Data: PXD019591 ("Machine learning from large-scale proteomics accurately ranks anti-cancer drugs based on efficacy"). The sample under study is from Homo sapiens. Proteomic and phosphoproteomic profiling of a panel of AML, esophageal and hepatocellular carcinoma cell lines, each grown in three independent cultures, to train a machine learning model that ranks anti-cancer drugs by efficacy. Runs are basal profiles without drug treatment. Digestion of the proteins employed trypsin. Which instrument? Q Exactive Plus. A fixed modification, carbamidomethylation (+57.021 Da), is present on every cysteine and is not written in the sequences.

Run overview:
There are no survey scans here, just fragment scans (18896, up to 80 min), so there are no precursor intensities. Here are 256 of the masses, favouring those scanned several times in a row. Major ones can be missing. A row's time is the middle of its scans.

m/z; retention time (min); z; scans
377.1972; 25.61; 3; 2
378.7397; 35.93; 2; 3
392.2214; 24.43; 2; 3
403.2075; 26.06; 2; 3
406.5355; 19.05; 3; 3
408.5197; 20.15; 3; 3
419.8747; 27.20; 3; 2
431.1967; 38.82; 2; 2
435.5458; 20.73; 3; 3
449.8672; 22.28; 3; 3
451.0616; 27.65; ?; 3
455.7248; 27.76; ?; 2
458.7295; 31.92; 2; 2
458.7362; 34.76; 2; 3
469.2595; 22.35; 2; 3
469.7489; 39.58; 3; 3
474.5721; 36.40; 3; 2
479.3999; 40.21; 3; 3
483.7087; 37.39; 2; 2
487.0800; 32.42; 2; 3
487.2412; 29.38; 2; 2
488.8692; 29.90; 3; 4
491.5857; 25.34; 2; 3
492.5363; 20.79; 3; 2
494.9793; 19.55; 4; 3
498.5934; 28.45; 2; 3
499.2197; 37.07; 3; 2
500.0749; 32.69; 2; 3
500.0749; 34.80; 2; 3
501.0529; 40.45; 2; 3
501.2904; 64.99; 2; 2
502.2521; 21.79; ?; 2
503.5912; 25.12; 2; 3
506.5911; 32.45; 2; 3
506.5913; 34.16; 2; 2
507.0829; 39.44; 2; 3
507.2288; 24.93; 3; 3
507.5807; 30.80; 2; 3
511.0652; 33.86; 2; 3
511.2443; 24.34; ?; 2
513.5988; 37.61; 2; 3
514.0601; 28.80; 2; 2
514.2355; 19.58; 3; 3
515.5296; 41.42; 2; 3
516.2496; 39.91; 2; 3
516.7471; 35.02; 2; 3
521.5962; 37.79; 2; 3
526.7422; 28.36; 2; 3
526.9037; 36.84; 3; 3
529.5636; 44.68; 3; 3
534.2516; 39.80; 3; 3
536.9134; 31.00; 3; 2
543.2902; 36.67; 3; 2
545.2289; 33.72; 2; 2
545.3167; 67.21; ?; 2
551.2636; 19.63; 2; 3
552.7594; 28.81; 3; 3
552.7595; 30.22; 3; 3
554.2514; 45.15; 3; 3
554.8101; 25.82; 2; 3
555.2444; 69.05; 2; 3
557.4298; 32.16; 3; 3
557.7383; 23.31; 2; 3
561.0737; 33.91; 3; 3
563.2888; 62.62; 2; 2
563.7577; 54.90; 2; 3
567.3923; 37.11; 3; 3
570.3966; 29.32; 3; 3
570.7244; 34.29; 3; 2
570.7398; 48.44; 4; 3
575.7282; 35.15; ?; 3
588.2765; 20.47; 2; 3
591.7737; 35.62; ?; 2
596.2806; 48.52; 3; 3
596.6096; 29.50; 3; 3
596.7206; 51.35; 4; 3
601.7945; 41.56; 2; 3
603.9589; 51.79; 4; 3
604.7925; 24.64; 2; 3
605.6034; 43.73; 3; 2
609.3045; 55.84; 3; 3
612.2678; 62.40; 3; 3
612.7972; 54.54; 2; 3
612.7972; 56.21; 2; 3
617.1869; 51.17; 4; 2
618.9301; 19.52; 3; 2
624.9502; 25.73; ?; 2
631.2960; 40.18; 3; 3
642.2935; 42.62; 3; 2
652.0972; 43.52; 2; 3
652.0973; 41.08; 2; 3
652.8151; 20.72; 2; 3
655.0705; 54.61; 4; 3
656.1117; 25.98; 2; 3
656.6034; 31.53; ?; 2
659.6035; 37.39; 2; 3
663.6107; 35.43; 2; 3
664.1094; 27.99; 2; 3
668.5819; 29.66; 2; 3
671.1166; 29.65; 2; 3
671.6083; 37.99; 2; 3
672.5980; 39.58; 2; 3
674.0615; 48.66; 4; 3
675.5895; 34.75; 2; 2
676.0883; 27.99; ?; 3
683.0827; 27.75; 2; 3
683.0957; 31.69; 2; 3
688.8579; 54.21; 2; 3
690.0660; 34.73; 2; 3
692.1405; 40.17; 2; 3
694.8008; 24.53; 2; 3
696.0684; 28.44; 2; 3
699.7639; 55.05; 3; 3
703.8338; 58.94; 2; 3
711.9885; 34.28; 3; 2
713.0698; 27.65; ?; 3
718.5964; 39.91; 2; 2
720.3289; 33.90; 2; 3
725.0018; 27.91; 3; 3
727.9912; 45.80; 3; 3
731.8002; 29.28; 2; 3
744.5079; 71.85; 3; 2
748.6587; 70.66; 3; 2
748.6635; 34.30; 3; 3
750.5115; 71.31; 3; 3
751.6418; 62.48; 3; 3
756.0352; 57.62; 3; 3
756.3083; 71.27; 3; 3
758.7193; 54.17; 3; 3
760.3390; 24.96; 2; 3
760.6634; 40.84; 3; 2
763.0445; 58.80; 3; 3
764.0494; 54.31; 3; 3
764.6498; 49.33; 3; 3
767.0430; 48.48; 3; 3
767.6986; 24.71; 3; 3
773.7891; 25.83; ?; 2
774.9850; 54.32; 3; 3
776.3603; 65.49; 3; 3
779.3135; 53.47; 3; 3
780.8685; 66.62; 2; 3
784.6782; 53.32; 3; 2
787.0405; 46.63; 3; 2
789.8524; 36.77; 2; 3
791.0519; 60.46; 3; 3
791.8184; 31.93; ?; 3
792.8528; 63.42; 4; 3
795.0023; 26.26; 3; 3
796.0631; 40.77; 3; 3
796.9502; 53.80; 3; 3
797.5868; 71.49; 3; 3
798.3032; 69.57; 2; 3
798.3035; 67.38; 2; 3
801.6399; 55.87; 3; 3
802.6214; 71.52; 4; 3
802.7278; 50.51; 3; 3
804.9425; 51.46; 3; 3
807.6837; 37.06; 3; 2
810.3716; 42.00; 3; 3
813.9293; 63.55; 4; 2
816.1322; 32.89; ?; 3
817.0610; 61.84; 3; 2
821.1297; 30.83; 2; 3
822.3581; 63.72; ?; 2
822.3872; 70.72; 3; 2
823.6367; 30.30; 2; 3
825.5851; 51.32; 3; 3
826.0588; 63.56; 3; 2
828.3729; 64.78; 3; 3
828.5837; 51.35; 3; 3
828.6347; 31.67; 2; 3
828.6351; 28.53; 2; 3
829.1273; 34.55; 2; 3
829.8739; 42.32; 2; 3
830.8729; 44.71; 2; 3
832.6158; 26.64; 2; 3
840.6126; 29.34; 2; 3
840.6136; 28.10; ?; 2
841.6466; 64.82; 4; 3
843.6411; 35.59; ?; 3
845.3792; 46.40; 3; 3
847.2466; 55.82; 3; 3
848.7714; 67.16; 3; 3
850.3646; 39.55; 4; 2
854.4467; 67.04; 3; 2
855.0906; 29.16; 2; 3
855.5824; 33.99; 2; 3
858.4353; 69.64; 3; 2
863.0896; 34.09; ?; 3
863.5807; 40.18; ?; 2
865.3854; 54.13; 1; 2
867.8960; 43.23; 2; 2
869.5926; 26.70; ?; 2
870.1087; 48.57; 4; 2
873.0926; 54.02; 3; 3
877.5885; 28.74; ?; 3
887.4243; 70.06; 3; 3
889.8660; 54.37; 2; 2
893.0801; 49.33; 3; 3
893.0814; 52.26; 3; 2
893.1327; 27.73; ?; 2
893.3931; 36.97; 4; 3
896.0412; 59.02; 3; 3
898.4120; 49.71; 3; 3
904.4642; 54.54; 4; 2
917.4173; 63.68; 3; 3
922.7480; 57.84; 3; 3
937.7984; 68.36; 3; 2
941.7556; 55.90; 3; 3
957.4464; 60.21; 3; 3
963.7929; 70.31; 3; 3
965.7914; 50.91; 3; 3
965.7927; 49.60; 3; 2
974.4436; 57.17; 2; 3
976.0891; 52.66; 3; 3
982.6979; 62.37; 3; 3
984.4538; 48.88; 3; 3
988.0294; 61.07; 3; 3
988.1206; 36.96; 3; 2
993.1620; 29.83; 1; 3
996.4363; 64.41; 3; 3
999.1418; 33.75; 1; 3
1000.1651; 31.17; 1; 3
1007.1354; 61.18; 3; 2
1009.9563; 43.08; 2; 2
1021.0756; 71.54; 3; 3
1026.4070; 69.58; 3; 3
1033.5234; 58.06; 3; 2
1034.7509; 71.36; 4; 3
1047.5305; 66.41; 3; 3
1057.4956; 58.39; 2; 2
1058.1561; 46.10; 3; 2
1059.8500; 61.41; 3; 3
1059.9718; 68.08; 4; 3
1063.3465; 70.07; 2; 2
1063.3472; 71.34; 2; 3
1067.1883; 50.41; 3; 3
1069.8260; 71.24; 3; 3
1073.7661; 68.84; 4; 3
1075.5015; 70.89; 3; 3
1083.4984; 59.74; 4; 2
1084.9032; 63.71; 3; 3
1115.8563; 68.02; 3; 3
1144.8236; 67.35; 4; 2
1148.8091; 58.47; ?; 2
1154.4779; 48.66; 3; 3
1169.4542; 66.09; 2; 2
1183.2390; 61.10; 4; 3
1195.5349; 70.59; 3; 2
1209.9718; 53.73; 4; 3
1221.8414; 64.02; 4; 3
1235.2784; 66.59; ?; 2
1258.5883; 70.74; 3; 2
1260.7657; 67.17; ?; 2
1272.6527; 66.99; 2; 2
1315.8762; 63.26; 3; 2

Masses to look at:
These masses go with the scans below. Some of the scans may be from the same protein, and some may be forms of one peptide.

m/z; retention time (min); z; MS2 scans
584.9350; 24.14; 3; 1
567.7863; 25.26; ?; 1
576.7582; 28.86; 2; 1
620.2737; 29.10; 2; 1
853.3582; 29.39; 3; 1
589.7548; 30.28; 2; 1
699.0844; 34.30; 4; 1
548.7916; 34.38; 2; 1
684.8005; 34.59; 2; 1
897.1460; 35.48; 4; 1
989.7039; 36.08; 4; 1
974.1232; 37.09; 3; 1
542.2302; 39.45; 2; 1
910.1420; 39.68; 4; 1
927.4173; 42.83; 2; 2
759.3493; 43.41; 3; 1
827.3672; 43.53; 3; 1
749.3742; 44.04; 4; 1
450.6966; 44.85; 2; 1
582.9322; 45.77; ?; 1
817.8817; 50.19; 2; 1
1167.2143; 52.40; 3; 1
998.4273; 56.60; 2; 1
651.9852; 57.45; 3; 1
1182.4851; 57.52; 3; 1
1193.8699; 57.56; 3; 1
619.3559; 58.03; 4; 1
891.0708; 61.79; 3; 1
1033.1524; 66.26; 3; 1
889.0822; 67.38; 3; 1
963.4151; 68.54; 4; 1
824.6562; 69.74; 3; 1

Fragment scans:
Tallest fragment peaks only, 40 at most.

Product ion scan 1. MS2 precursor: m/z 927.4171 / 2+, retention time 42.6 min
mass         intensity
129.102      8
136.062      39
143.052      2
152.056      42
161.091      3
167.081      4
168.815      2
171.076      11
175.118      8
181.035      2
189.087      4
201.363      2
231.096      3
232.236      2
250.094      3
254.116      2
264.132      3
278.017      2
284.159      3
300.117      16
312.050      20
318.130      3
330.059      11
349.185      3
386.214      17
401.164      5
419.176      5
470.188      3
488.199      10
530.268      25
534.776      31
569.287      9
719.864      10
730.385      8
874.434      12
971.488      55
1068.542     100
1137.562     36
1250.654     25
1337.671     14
Top hit: TSETSIS(ph)PPGSSIGSPNR, very high
From: Actin-binding LIM protein 3 (ABLIM3, O94929)
What each peak is: {"a2": 161.091, "b2-H2O": 171.076, "y1": 175.118, "b2": 189.087, "internal-ET": 231.096, "b3-H2O": 300.117, "b3": 318.130, "y3": 386.214, "b4-H2O": 401.164, "b4": 419.176, "b5-H2O": 488.199, "y5": 530.268, "y11^2": 534.776, "y12-H3PO4^2": 569.287, "y15-H3PO4^2": 719.864, "y7": 730.385, "y9": 874.434, "y10": 971.488, "y11": 1068.542, "y12-H3PO4": 1137.562, "y13-H3PO4": 1250.654, "y14-H3PO4": 1337.671}

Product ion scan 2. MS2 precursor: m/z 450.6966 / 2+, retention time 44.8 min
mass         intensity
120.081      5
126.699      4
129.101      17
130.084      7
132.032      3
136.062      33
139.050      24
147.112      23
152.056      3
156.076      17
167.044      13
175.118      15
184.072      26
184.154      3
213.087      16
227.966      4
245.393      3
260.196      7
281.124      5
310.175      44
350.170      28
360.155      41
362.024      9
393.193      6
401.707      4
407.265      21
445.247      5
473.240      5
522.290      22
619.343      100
Top hit: S(ph)NPDFLK, very high
From: Myosin phosphatase Rho-interacting protein (MPRIP, Q6WCQ1)
What each peak is: {"imm(F)": 120.081, "y1-H2O": 129.101, "y1-NH3": 130.084, "y1": 147.112, "b2-H3PO4": 184.072, "internal-PD": 213.087, "y2": 260.196, "b3-H3PO4": 281.124, "y5^2": 310.175, "internal-PDF": 360.155, "prec-H3PO4^2": 401.707, "y3": 407.265, "internal-PDFL": 473.240, "y4": 522.290, "y5": 619.343}

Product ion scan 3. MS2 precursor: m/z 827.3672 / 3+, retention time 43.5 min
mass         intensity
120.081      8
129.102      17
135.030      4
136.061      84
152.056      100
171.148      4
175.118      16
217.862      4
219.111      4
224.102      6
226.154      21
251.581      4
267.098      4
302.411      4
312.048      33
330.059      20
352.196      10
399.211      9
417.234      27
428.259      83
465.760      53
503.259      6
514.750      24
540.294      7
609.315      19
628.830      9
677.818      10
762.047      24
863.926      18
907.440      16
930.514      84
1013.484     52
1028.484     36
Top hit: FAAHIS(ph)PAQGS(ph)PKPPPAAS(ph)PGVR, high
From: Transcription factor EB (TFEB, P19484)
What each peak is: {"imm(F)": 120.081, "y1": 175.118, "b2": 219.111, "internal-PK": 226.154, "y9-H3PO4^2": 417.234, "y4": 428.259, "y10-H3PO4^2": 465.760, "y10^2": 514.750, "b5": 540.294, "b6-H3PO4": 609.315, "b13-H3PO4^2": 677.818, "y10-H3PO4": 930.514, "y10": 1028.484}

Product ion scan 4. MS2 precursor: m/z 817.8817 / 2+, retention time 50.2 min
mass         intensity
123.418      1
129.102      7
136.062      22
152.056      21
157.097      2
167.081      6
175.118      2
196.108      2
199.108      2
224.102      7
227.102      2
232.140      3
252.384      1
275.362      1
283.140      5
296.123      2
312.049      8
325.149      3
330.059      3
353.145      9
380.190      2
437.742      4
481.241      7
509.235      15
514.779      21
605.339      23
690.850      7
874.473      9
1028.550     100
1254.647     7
Top hit: GVGS(ph)PEPGPTAPYLGR, very high
From: Palmitoyltransferase ZDHHC5 (ZDHHC5, Q9C0B5)
What each peak is: {"a2": 129.102, "b2": 157.097, "y1": 175.118, "b3-H2O": 196.108, "internal-PT": 199.108, "internal-PE": 227.102, "y2": 232.140, "b4-H3PO4": 283.140, "b5-H3PO4": 380.190, "y8^2": 437.742, "b6-H3PO4": 509.235, "y10^2": 514.779, "y5": 605.339, "y14-H3PO4^2": 690.850, "y8": 874.473, "y10": 1028.550, "y12": 1254.647}

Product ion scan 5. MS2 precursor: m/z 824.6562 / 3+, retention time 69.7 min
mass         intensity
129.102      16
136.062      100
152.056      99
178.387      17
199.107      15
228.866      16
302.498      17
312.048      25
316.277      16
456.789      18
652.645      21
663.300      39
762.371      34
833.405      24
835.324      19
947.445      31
Top hit: TPS(ph)ADLFHYDS(ph)MNAVNWGMR, very low / TPSADLFHY(ph)DS(ph)MNAVNWGMR, very low / TPS(ph)ADLFHY(ph)DSMNAVNWGMR, very low / T(ph)PSADLFHYDS(ph)MNAVNWGMR, very low
From: Actin-binding LIM protein 3 (ABLIM3, O94929), if the peptide is right
What each peak is (best match): {"b2": 199.107, "y5": 663.300, "y6": 762.371, "y7": 833.405, "y8": 947.445}

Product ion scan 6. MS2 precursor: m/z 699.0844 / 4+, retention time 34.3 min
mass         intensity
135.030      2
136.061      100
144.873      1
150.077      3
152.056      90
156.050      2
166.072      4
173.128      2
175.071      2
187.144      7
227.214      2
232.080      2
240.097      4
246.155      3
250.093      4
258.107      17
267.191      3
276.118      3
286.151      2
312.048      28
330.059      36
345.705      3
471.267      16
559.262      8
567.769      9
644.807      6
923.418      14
Top hit: SSTLGQEERPPEPPPGPPSKSS(ph)PQAR, low / SSTLGQEERPPEPPPGPPSKS(ph)SPQAR, very low / SSTLGQEERPPEPPPGPPS(ph)KSSPQAR, very low
From: Arf-GAP with Rho-GAP domain, ANK repeat and PH domain-containing protein 3 (ARAP3, Q8WWN8), if the peptide is right
What each peak is (best match): {"b2": 175.071, "y2": 246.155, "b3-H2O": 258.107, "b3": 276.118, "y4": 471.267, "y10^2": 567.769, "y12^2": 644.807}

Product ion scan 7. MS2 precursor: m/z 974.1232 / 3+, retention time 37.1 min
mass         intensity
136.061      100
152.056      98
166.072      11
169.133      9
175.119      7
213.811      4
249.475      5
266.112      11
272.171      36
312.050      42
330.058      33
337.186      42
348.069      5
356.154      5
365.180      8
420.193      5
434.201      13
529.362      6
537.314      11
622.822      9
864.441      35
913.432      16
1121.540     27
Top hit: (pyro)-QGPVSQSATQQPVTADKQQGHEPVS(ph)PR, high
From: WW domain-containing adapter protein with coiled-coil (WAC, Q9BTA9)
What each peak is: {"y1": 175.119, "b3": 266.112, "y2": 272.171, "a4": 337.186, "b4": 365.180, "b5-H2O": 434.201, "y5-H3PO4": 537.314, "y11-H3PO4^2": 622.822, "y16-H3PO4^2": 864.441, "y16^2": 913.432}

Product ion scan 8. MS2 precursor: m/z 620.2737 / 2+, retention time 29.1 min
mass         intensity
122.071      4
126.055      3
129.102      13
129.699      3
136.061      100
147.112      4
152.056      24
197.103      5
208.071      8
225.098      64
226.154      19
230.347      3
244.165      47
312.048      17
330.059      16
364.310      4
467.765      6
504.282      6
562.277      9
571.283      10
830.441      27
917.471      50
Top hit: SHSGSIS(ph)PYPK, moderate / SHSGS(ph)ISPYPK, very low
From: Serine/arginine repetitive matrix protein 2 (SRRM2, Q9UQ35)
What each peak is (best match): {"y1-H2O": 129.102, "y1": 147.112, "a2": 197.103, "b2": 225.098, "y2-H2O": 226.154, "y2": 244.165, "y4": 504.282, "prec-H3PO4^2": 571.283, "y8-H3PO4": 830.441, "y9-H3PO4": 917.471}

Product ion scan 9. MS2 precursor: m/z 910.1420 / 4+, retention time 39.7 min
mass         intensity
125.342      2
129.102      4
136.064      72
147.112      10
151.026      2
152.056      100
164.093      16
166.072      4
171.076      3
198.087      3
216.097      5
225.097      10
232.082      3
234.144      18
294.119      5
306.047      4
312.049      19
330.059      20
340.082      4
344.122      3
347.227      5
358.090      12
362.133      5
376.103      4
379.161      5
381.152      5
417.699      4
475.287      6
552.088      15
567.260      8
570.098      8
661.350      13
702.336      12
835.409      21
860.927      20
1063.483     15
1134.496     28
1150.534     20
Top hit: QSYAPAPHPMAPPS(ph)PSTNSSSNNSSNNSSGEQLSK, low / QSYAPAPHPMAPPSPSTNS(ph)SSNNSSNNSSGEQLSK, very low / QSYAPAPHPMAPPSPSTNSS(ph)SNNSSNNSSGEQLSK, very low / QSYAPAPHPMAPPSPS(ph)TNSSSNNSSNNSSGEQLSK, very low
From: RNA-binding motif, single-stranded-interacting protein 3 (RBMS3, Q6XE24), if the peptide is right
What each peak is (best match): {"y1-H2O": 129.102, "y1": 147.112, "b2-H2O": 198.087, "b2": 216.097, "y2": 234.144, "y3": 347.227, "b3-NH3": 362.133, "b3": 379.161, "b8-H2O^2": 417.699, "y4": 475.287, "b11-H2O^2": 567.260, "y6": 661.350, "y8": 835.409, "b11-NH3": 1134.496, "y11": 1150.534}

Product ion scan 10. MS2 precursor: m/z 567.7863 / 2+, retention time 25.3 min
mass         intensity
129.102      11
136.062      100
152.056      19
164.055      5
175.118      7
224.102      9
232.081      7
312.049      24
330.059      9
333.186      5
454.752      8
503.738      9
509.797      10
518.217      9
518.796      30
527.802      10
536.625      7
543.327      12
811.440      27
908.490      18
Top hit: KPGAAS(ph)PLASR, high
From: Protocadherin gamma-C3 (PCDHGC3, Q9UN70)
What each peak is: {"y1": 175.118, "y3": 333.186, "y10-H3PO4^2": 454.752, "y10^2": 503.738, "prec-H3PO4^2": 518.796, "y5": 543.327, "y9-H3PO4": 811.440, "y10-H3PO4": 908.490}

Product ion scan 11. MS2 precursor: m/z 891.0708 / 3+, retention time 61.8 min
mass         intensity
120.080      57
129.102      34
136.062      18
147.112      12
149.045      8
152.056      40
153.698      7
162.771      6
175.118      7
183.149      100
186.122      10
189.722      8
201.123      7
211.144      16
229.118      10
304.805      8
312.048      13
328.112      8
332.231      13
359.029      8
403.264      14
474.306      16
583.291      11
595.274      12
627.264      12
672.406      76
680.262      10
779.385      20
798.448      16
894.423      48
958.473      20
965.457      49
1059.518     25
Top hit: PIGPDDAIDALSSDFTCGS(ph)PTAAGKK, very high
From: Calpastatin (CAST, P20810)
What each peak is: {"imm(F)": 120.080, "y1-H2O": 129.102, "y1": 147.112, "a2": 183.149, "internal-GK": 186.122, "internal-LS": 201.123, "b2": 211.144, "internal-ID": 229.118, "internal-PDD": 328.112, "y3": 332.231, "y4": 403.264, "y5": 474.306, "b6": 595.274, "internal-PDDAID": 627.264, "y7": 672.406, "b8": 779.385, "y9-H3PO4": 798.448, "b9": 894.423, "y10-H3PO4": 958.473, "b10": 965.457, "y11-H3PO4": 1059.518}

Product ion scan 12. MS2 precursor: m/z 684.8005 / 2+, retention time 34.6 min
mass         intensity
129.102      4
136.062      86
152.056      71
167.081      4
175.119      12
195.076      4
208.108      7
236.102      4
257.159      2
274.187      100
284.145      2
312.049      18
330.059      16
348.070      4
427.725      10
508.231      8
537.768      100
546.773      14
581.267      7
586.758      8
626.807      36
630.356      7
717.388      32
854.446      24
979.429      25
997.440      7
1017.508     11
Top hit: S(ph)SPYHSQLDVR, low / SS(ph)PYHSQLDVR, low
From: Actin-binding LIM protein 3 (ABLIM3, O94929)
What each peak is (best match): {"y1": 175.119, "y2-NH3": 257.159, "y2": 274.187, "y7^2": 427.725, "y5": 630.356, "y6": 717.388, "y7": 854.446, "b9-H3PO4": 997.440, "y8": 1017.508}

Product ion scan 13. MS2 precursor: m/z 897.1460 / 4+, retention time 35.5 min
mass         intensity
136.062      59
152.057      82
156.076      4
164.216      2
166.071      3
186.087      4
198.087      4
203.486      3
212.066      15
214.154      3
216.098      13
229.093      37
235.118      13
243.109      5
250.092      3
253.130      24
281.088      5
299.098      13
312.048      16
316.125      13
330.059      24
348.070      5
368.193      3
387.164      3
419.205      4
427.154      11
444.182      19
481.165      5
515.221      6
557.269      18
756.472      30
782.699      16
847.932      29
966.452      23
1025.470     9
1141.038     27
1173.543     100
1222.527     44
Top hit: NNSQIASGQNQPQAAAGSHQLSM(ox)GQPHNAAGPS(ph)PH, high
From: Rho GTPase-activating protein 17 (ARHGAP17, Q68EM7)
What each peak is: {"y1": 156.076, "internal-GQ": 186.087, "internal-SQ-H2O": 198.087, "b2-NH3": 212.066, "internal-SQ": 216.098, "b2": 229.093, "y2-H2O": 235.118, "internal-QN": 243.109, "y4-H2O^2": 250.092, "y2": 253.130, "b3-NH3": 299.098, "b3": 316.125, "internal-PQAA": 368.193, "internal-SGQN": 387.164, "y4-H3PO4": 419.205, "b4-NH3": 427.154, "b4": 444.182, "b5": 557.269, "y10-H3PO4": 966.452, "y21-H3PO4^2": 1025.470, "y24-H3PO4^2": 1173.543, "y24^2": 1222.527}

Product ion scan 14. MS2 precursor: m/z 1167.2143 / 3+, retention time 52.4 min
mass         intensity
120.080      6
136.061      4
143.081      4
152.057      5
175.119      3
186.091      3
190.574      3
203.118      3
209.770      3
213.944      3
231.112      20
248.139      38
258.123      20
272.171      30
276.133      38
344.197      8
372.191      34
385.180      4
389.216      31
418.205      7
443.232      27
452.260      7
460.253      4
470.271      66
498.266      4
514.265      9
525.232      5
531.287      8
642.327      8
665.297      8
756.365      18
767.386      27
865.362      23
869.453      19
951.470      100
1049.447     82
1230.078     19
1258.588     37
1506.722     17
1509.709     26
Top hit: QFIAAQNLGPASGHGTPASSPSSSSLPSPMS(ph)PTPR, high
From: Palladin (PALLD, Q8WX93)
What each peak is: {"imm(F)": 120.080, "internal-AA": 143.081, "y1": 175.119, "a2": 248.139, "b2-H2O": 258.123, "y2": 272.171, "b2": 276.133, "b3-NH3": 372.191, "internal-AAQN": 385.180, "b3": 389.216, "b4-NH3": 443.232, "y4-H2O": 452.260, "b4": 460.253, "y4": 470.271, "b5-NH3": 514.265, "y9^2": 525.232, "b5": 531.287, "b6-NH3": 642.327, "b7-NH3": 756.365, "y7-H3PO4": 767.386, "y7": 865.362, "b8-NH3": 869.453, "y9-H3PO4": 951.470, "y9": 1049.447, "y26-H3PO4^2": 1230.078, "y27-H3PO4^2": 1258.588}

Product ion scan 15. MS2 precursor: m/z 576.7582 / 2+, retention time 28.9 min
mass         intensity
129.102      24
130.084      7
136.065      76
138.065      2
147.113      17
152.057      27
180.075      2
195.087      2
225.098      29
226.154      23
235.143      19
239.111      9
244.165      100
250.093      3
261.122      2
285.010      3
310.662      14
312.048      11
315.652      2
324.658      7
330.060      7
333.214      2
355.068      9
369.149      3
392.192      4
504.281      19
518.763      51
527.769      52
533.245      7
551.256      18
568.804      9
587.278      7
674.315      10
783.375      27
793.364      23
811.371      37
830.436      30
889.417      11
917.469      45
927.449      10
Top hit: HSGSIS(ph)PYPK, high
From: Serine/arginine repetitive matrix protein 2 (SRRM2, Q9UQ35)
What each peak is: {"y1-H2O": 129.102, "y1-NH3": 130.084, "y1": 147.113, "b2": 225.098, "y2-H2O": 226.154, "y2": 244.165, "internal-PY": 261.122, "b7-H3PO4^2": 324.658, "b4": 369.149, "y4": 504.281, "prec-H3PO4^2": 527.769, "b6-H3PO4": 551.256, "b8-H3PO4": 811.371, "y8-H3PO4": 830.436, "y9-H3PO4": 917.469}

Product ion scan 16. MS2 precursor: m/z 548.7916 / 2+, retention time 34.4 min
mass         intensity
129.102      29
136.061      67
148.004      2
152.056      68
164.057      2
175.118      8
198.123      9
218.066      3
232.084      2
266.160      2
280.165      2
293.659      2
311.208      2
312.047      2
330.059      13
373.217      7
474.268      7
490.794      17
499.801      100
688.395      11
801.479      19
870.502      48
Top hit: KS(ph)LTLTPTR, very high
From: Girdin (CCDC88A, Q3V6T2)
What each peak is: {"y1": 175.118, "b2-H3PO4": 198.123, "b3-H3PO4": 311.208, "y3": 373.217, "y4": 474.268, "prec-H3PO4^2": 499.801, "y6": 688.395, "y7": 801.479, "y8-H3PO4": 870.502}

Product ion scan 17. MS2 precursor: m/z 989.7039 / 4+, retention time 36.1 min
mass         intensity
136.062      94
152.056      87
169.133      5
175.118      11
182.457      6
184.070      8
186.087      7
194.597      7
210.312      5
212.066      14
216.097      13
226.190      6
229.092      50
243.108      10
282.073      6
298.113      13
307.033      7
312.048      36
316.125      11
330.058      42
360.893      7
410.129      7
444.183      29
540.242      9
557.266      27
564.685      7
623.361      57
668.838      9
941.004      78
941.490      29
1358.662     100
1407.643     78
Relative to scan 13, this peptide measures about 370.23 Da heavier. Recurring here: scan 13's b2, b3, b4 and b5. Moved by the same mass, divided by the ion's charge: that scan's y2 to 623.361 (y5 here), y24^2 to 1407.643 (y27^2 here).
Top hit: NNSQIASGQNQPQAAAGSHQLSM(ox)GQPHNAAGPS(ph)PHTLR, low
From: Rho GTPase-activating protein 17 (ARHGAP17, Q68EM7), if the peptide is right
What each peak is: {"y1": 175.118, "internal-GQ": 186.087, "b2-NH3": 212.066, "internal-SQ": 216.097, "b2": 229.092, "internal-QN": 243.108, "b3-H2O": 298.113, "b3": 316.125, "b4": 444.183, "b5-NH3": 540.242, "b5": 557.266, "y5": 623.361, "y13-H3PO4^2": 668.838, "y27-H3PO4^2": 1358.662, "y27^2": 1407.643}

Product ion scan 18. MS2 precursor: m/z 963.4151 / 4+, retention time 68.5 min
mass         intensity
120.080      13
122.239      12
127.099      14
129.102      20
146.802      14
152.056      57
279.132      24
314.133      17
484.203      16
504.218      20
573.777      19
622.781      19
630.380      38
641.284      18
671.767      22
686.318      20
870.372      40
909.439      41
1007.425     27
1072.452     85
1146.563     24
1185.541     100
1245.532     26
Top hit: HNLFEDNMALPSES(ph)VSSLTDLKPPTGS(ph)NQAS(ph)PAR, very low / HNLFEDNMALPSESVS(ph)SLTDLKPPTGS(ph)NQAS(ph)PAR, very low / HNLFEDNMALPSESVSS(ph)LTDLKPPTGS(ph)NQAS(ph)PAR, very low / HNLFEDNMALPS(ph)ESVSSLTDLKPPTGS(ph)NQAS(ph)PAR, very low
From: Protein Niban 1 (NIBAN1, Q9BZQ8), if the peptide is right
What each peak is (best match): {"imm(F)": 120.080, "internal-PSE": 314.133, "y12-H3PO4^2": 622.781, "y12^2": 671.767, "b7": 870.372, "b9": 1072.452, "b10": 1185.541}

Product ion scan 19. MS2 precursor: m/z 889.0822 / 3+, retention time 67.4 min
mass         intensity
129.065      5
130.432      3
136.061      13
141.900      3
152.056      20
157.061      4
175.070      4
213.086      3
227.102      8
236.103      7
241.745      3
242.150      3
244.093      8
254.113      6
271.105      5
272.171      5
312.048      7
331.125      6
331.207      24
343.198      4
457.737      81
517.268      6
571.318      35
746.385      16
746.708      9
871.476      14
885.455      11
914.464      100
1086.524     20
Top hit: SSSS(ph)PELQTLQDILGDPGDKADVGR, low / SSS(ph)SPELQTLQDILGDPGDKADVGR, very low / SS(ph)SSPELQTLQDILGDPGDKADVGR, very low
From: Tuberin (TSC2, P49815)
What each peak is (best match): {"b2-H2O": 157.061, "b2": 175.070, "internal-DP": 213.086, "internal-PE": 227.102, "internal-LQ": 242.150, "b3-H2O": 244.093, "b4-H3PO4": 331.125, "y3": 331.207, "internal-LQT": 343.198, "y9^2": 457.737, "y5": 517.268, "y17^2": 885.455, "y9": 914.464, "y11": 1086.524}

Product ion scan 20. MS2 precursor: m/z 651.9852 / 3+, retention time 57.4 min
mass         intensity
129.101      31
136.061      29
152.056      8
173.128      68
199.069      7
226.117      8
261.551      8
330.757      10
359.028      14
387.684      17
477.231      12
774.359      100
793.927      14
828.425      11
Top hit: SLS(ph)ELESLKLPAESNEK, low / SLSELES(ph)LKLPAESNEK, very low / S(ph)LSELESLKLPAESNEK, very low
From: Oxysterol-binding protein 1 (OSBP, P22059)
What each peak is (best match): {"y1-H2O": 129.101, "a2": 173.128, "y7^2": 387.684, "y4": 477.231, "y7": 774.359, "y14^2": 793.927, "y15-H3PO4^2": 828.425}

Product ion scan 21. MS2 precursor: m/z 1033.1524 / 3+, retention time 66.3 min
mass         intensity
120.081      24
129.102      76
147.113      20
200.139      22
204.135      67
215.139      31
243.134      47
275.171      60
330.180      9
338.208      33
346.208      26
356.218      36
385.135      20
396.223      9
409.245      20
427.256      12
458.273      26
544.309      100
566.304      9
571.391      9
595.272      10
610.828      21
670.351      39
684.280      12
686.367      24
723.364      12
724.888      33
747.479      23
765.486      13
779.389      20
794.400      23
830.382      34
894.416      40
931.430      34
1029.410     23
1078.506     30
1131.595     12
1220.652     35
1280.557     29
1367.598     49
Top hit: ELLAKPIGPDDAIDALSSDFTCGS(ph)PTAAGK, very high
From: a variant or close relative of Calpastatin (CAST, P20810)
What each peak is: {"imm(F)": 120.081, "y1-H2O": 129.102, "y1": 147.113, "internal-AK": 200.139, "y2": 204.135, "a2": 215.139, "b2": 243.134, "y3": 275.171, "b3-H2O": 338.208, "y4": 346.208, "b3": 356.218, "internal-GPDD": 385.135, "b4-H2O": 409.245, "b4": 427.256, "y6": 544.309, "b11-H2O^2": 566.304, "internal-PIGPDD": 595.272, "b12^2": 610.828, "y8-H3PO4": 670.351, "b14^2": 724.888, "b7-H2O": 747.479, "b7": 765.486, "y9-H3PO4": 830.382, "y10-H3PO4": 931.430, "y10": 1029.410, "y11-H3PO4": 1078.506, "b11-H2O": 1131.595, "b12": 1220.652, "y13-H3PO4": 1280.557, "y14-H3PO4": 1367.598}

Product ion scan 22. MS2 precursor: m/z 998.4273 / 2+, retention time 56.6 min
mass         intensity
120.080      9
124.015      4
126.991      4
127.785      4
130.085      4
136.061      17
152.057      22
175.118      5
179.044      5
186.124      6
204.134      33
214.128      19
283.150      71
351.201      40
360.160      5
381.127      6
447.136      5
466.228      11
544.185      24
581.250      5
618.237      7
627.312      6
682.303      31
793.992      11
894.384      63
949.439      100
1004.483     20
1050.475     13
Top hit: RGS(ph)PSAAFTFPDTDDFGK, high
From: Tetratricopeptide repeat protein 7A (TTC7A, Q9ULT0)
What each peak is: {"imm(F)": 120.080, "y1-NH3": 130.085, "y2-H2O": 186.124, "y2": 204.134, "b2": 214.128, "b3-H3PO4": 283.150, "y3": 351.201, "b3": 381.127, "internal-DTDD": 447.136, "y4": 466.228, "internal-PDTDD": 544.185, "y5": 581.250, "b6-H2O": 618.237, "y6": 682.303, "y8": 894.384, "prec-H3PO4^2": 949.439, "b10-H3PO4": 1004.483}

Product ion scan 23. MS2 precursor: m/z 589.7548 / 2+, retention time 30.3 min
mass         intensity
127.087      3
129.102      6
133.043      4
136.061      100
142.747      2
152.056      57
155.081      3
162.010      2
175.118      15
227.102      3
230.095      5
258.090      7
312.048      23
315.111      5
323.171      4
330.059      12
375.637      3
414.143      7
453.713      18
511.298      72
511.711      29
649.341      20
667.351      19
Top hit: unassigned

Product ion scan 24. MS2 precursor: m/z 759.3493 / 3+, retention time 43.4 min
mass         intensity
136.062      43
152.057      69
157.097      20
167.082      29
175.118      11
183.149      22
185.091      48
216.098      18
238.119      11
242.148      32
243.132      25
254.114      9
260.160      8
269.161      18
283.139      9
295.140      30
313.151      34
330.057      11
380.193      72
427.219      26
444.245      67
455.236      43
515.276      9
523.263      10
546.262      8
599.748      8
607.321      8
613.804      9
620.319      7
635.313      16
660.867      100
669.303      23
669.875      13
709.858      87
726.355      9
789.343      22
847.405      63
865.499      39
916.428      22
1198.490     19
Top hit: SPS(ph)PPTQHTGQPPGQPSAPSQL, low / S(ph)PSPPTQHTGQPPGQPSAPSQL, very low / SPSPPTQHT(ph)GQPPGQPSAPSQL, very low / SPSPPT(ph)QHTGQPPGQPSAPSQL, very low
From: Rho GTPase-activating protein 17 (ARHGAP17, Q68EM7)
What each peak is (best match): {"a2": 157.097, "b2-H2O": 167.082, "b2": 185.091, "y2-H2O": 242.148, "y2-NH3": 243.132, "b3-H3PO4": 254.114, "y2": 260.160, "internal-GQP": 283.139, "internal-QPS-H2O": 295.140, "internal-QPS": 313.151, "internal-GQPP": 380.193, "y4-NH3": 427.219, "y4": 444.245, "y5": 515.276, "b11^2": 599.748, "b15^2": 789.343, "b11": 1198.490}

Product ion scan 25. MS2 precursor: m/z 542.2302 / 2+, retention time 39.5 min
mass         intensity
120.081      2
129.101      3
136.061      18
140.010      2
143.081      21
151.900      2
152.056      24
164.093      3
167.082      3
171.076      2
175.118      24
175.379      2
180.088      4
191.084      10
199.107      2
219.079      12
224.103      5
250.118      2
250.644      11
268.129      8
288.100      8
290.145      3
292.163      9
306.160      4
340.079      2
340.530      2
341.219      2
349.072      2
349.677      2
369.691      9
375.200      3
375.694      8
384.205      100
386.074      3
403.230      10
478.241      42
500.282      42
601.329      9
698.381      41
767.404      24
Top hit: SMS(ph)PTPLDR, very high
From: Serine/arginine repetitive matrix protein 2 (SRRM2, Q9UQ35)
What each peak is: {"y1": 175.118, "a2": 191.084, "internal-PT": 199.107, "b2": 219.079, "y4^2": 250.644, "b3-H3PO4": 288.100, "y2": 290.145, "y5-H2O^2": 292.163, "y7-H3PO4^2": 384.205, "b3": 386.074, "y3": 403.230, "y4": 500.282, "y5": 601.329, "y6": 698.381, "y7-H3PO4": 767.404}

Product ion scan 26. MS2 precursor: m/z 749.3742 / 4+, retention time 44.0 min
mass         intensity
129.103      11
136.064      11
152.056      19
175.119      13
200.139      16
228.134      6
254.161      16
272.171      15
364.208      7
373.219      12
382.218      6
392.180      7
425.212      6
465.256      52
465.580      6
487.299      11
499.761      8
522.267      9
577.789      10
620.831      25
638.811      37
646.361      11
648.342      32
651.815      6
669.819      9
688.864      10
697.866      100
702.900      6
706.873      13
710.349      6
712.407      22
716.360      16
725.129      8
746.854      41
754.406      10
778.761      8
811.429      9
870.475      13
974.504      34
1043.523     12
Top hit: RPQT(ph)PPKIDYLLPGPGPAHS(ph)PQPSKR, high
From: Disks large homolog 5 (DLG5, Q8TDM6)
What each peak is: {"y1": 175.119, "b2": 254.161, "b3-H2O": 364.208, "y3-NH3": 373.219, "b3": 382.218, "internal-IDY": 392.180, "b4-H3PO4": 465.256, "y4": 487.299, "b8^2": 499.761, "y12-H3PO4^2": 620.831, "b10^2": 638.811, "b11-H3PO4^2": 646.361, "y12^2": 669.819, "y14-H3PO4^2": 697.866, "b12-H3PO4^2": 702.900, "y25^4": 710.349, "y6": 712.407, "y14^2": 746.854, "y15-H3PO4^2": 754.406}

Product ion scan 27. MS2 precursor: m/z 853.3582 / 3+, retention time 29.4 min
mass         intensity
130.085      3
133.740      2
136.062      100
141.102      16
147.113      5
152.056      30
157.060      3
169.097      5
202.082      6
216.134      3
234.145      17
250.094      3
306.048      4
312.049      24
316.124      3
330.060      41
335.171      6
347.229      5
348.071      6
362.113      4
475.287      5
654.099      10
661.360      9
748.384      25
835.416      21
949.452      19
Top hit: APPS(ph)PSTNSSSNNSSNNSSGEQLSK, low / APPSPSTNSSSNNS(ph)SNNSSGEQLSK, very low / APPSPSTNS(ph)SSNNSSNNSSGEQLSK, very low / APPSPSTNSS(ph)SNNSSNNSSGEQLSK, very low
From: RNA-binding motif, single-stranded-interacting protein 3 (RBMS3, Q6XE24), if the peptide is right
What each peak is (best match): {"y1-NH3": 130.085, "a2": 141.102, "y1": 147.113, "b2": 169.097, "y2-H2O": 216.134, "y2": 234.145, "internal-SNN": 316.124, "b4-H3PO4": 335.171, "y3": 347.229, "internal-PPS(ph)": 362.113, "y4": 475.287, "y7": 748.384, "y8": 835.416, "y9": 949.452}

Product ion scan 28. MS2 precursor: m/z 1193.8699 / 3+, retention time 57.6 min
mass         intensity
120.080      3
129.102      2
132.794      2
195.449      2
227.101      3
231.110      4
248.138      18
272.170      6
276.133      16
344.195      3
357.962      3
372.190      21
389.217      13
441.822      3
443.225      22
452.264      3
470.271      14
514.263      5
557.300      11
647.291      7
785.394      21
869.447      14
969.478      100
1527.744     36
Top hit: QFIAAQNLGPASGHGT(ph)PASS(ph)PSSSSLPSPMSPTPR, very low / QFIAAQNLGPAS(ph)GHGTPASS(ph)PSSSSLPSPMSPTPR, very low / QFIAAQNLGPAS(ph)GHGT(ph)PASSPSSSSLPSPMSPTPR, very low
From: Palladin (PALLD, Q8WX93), if the peptide is right
What each peak is (best match): {"imm(F)": 120.080, "a2": 248.138, "y2": 272.170, "b2": 276.133, "b3-NH3": 372.190, "b3": 389.217, "b4-NH3": 443.225, "y4-H2O": 452.264, "y4": 470.271, "b5-NH3": 514.263, "y5": 557.300, "y7": 785.394, "b8-NH3": 869.447, "y9": 969.478, "y15": 1527.744}

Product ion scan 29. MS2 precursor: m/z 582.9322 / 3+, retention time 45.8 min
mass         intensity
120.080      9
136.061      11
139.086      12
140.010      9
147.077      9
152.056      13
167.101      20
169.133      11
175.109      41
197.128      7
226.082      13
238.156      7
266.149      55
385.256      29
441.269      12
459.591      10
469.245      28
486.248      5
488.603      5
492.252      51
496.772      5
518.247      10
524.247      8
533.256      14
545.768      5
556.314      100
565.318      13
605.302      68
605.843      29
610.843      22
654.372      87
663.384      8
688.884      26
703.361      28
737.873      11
Top hit: SSS(ph)PVTELASRS(ph)PIR, moderate / SSS(ph)PVTELAS(ph)RSPIR, very low
From: Serine/arginine repetitive matrix protein 2 (SRRM2, Q9UQ35), if the peptide is right
What each peak is (best match): {"a2": 147.077, "internal-PV-CO": 169.133, "internal-PV": 197.128, "y3": 385.256, "y8-H3PO4^2": 441.269, "y12^3": 469.245, "y9-H2O^2": 545.768, "y10-H3PO4^2": 556.314, "y10^2": 605.302, "y11-H3PO4^2": 605.843, "y12-H3PO4^2": 654.372, "y12^2": 703.361, "y13-H3PO4^2": 737.873}

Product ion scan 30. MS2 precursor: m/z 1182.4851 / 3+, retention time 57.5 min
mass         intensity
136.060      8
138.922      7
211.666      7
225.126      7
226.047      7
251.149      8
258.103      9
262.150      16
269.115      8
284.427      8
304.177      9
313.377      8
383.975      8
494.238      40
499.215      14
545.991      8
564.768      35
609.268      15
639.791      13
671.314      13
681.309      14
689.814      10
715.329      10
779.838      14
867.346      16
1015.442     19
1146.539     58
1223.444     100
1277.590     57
Top hit: HLAGYESSSTLMTSELESTSLGDS(ph)DEEDTMSR, high
From: Segment polarity protein dishevelled homolog DVL-2 (DVL2, O14641)
What each peak is: {"b2": 251.149, "y2": 262.150, "b3-H2O": 304.177, "y4": 494.238, "b11-H2O^2": 564.768, "y5": 609.268, "b6": 671.314, "b13^2": 689.814, "y7": 867.346, "b10-H2O": 1015.442, "b11": 1146.539, "y11-H3PO4": 1223.444, "b12": 1277.590}

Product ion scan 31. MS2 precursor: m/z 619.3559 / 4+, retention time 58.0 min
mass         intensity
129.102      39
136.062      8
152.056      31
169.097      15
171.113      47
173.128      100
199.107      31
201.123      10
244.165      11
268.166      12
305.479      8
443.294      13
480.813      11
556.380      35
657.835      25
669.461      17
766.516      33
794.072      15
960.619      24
Top hit: SLPTPAVLLS(ph)PTKEPPPLLAKPK, low / SLPT(ph)PAVLLSPTKEPPPLLAKPK, very low / SLPTPAVLLSPT(ph)KEPPPLLAKPK, very low
From: Palladin (PALLD, Q8WX93)
What each peak is (best match): {"y1-H2O": 129.102, "internal-PA": 169.097, "internal-AV": 171.113, "a2": 173.128, "internal-PT": 199.107, "b2": 201.123, "y2": 244.165, "internal-PAV": 268.166, "y4": 443.294, "y9^2": 480.813, "y5": 556.380, "y6": 669.461, "y7": 766.516, "y9": 960.619}

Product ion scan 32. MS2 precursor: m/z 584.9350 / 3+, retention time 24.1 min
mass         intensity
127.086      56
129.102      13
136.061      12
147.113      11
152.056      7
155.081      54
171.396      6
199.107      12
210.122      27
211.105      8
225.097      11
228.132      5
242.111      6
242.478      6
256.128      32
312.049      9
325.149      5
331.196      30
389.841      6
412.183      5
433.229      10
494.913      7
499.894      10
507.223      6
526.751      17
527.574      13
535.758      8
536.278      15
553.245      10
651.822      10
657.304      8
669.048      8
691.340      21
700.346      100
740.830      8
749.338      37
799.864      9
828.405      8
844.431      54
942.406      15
Top hit: GPTPSGTNVGSSGRS(ph)PSK, moderate / GPTPSGTNVGSS(ph)GRSPSK, very low / GPTPSGTNVGS(ph)SGRSPSK, very low
From: Protein transport protein Sec61 subunit beta (SEC61B, P60468)
What each peak is (best match): {"a2": 127.086, "y1-H2O": 129.102, "y1": 147.113, "b2": 155.081, "internal-PT": 199.107, "a3": 228.132, "internal-PSG": 242.111, "b3": 256.128, "y3": 331.196, "y15^3": 499.894, "y14-H3PO4^2": 651.822, "y13^2": 657.304, "y15-H3PO4^2": 700.346, "y15-NH3^2": 740.830, "y15^2": 749.338, "y16^2": 799.864, "y9-H3PO4": 844.431, "y9": 942.406}

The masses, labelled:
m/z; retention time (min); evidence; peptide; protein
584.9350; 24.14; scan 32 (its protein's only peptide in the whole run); GPTPSGTNVGSSGRS(ph)PSK (site uncertain); SEC61B (rests on one peptide)
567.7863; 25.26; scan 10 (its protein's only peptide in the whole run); KPGAAS(ph)PLASR; PCDHGC3 (rests on one peptide)
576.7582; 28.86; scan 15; HSGSIS(ph)PYPK; SRRM2
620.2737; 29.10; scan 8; SHSGSIS(ph)PYPK (site uncertain); SRRM2
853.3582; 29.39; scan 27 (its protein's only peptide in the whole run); APPS(ph)PSTNSSSNNSSNNSSGEQLSK (only a guess); RBMS3, if the peptide is right (rests on one peptide)
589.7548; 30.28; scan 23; no label; -
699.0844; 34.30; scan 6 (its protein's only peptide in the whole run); SSTLGQEERPPEPPPGPPSKSS(ph)PQAR (only a guess); ARAP3, if the peptide is right (rests on one peptide)
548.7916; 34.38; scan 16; KS(ph)LTLTPTR; CCDC88A
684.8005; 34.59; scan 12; S(ph)SPYHSQLDVR (site uncertain); ABLIM3
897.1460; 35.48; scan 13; NNSQIASGQNQPQAAAGSHQLSM(ox)GQPHNAAGPS(ph)PH; ARHGAP17
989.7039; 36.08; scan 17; NNSQIASGQNQPQAAAGSHQLSM(ox)GQPHNAAGPS(ph)PHTLR (uncertain); ARHGAP17, if the peptide is right
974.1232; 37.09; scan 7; (pyro)-QGPVSQSATQQPVTADKQQGHEPVS(ph)PR; WAC
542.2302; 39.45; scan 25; SMS(ph)PTPLDR; SRRM2
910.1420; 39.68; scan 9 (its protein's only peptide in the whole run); QSYAPAPHPMAPPS(ph)PSTNSSSNNSSNNSSGEQLSK (only a guess); RBMS3, if the peptide is right (rests on one peptide)
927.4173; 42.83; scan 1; TSETSIS(ph)PPGSSIGSPNR; ABLIM3
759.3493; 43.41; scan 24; SPS(ph)PPTQHTGQPPGQPSAPSQL (site uncertain); ARHGAP17
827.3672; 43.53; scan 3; FAAHIS(ph)PAQGS(ph)PKPPPAAS(ph)PGVR; TFEB
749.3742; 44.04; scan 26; RPQT(ph)PPKIDYLLPGPGPAHS(ph)PQPSKR; DLG5
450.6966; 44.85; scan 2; S(ph)NPDFLK; MPRIP
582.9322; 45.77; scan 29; SSS(ph)PVTELASRS(ph)PIR (uncertain); SRRM2, if the peptide is right
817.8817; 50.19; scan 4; GVGS(ph)PEPGPTAPYLGR; ZDHHC5
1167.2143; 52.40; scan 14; QFIAAQNLGPASGHGTPASSPSSSSLPSPMS(ph)PTPR; PALLD
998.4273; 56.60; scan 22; RGS(ph)PSAAFTFPDTDDFGK; TTC7A
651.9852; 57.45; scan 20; SLS(ph)ELESLKLPAESNEK (site uncertain); OSBP
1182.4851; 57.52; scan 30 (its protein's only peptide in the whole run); HLAGYESSSTLMTSELESTSLGDS(ph)DEEDTMSR; DVL2 (rests on one peptide)
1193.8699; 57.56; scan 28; QFIAAQNLGPASGHGT(ph)PASS(ph)PSSSSLPSPMSPTPR (only a guess); PALLD, if the peptide is right
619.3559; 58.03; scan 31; SLPTPAVLLS(ph)PTKEPPPLLAKPK (site uncertain); PALLD
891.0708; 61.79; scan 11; PIGPDDAIDALSSDFTCGS(ph)PTAAGKK; CAST
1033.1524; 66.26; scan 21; ELLAKPIGPDDAIDALSSDFTCGS(ph)PTAAGK; a variant or close relative of CAST
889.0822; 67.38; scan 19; SSSS(ph)PELQTLQDILGDPGDKADVGR (site uncertain); TSC2
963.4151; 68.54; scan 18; HNLFEDNMALPSES(ph)VSSLTDLKPPTGS(ph)NQAS(ph)PAR (only a guess); NIBAN1, if the peptide is right
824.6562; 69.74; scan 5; TPS(ph)ADLFHYDS(ph)MNAVNWGMR (only a guess); ABLIM3, if the peptide is right

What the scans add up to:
- Scans 1 and 12: 2 peptides of Actin-binding LIM protein 3 (ABLIM3, O94929). These scans cover residues 276-293 and 408-418 of its 683 residues. Scan 5 may belong here too.
- Scans 8, 15 and 25: 3 peptides of Serine/arginine repetitive matrix protein 2 (SRRM2, Q9UQ35). These scans cover residues 988-998 and 2121-2129 of its 2752 residues. Scan 29 may belong here too.
- Scans 11 and 21: 2 peptides of Calpastatin (CAST, P20810) or of its close relatives.
- Scans 13 and 24: 2 peptides of Rho GTPase-activating protein 17 (ARHGAP17, Q68EM7). These scans cover residues 593-627 and 674-695 of its 881 residues. Scan 17 may belong here too.
- Scans 14 and 31: 2 peptides of Palladin (PALLD, Q8WX93). These scans cover residues 632-654 and 736-770 of its 1383 residues. Scan 28 may belong here too.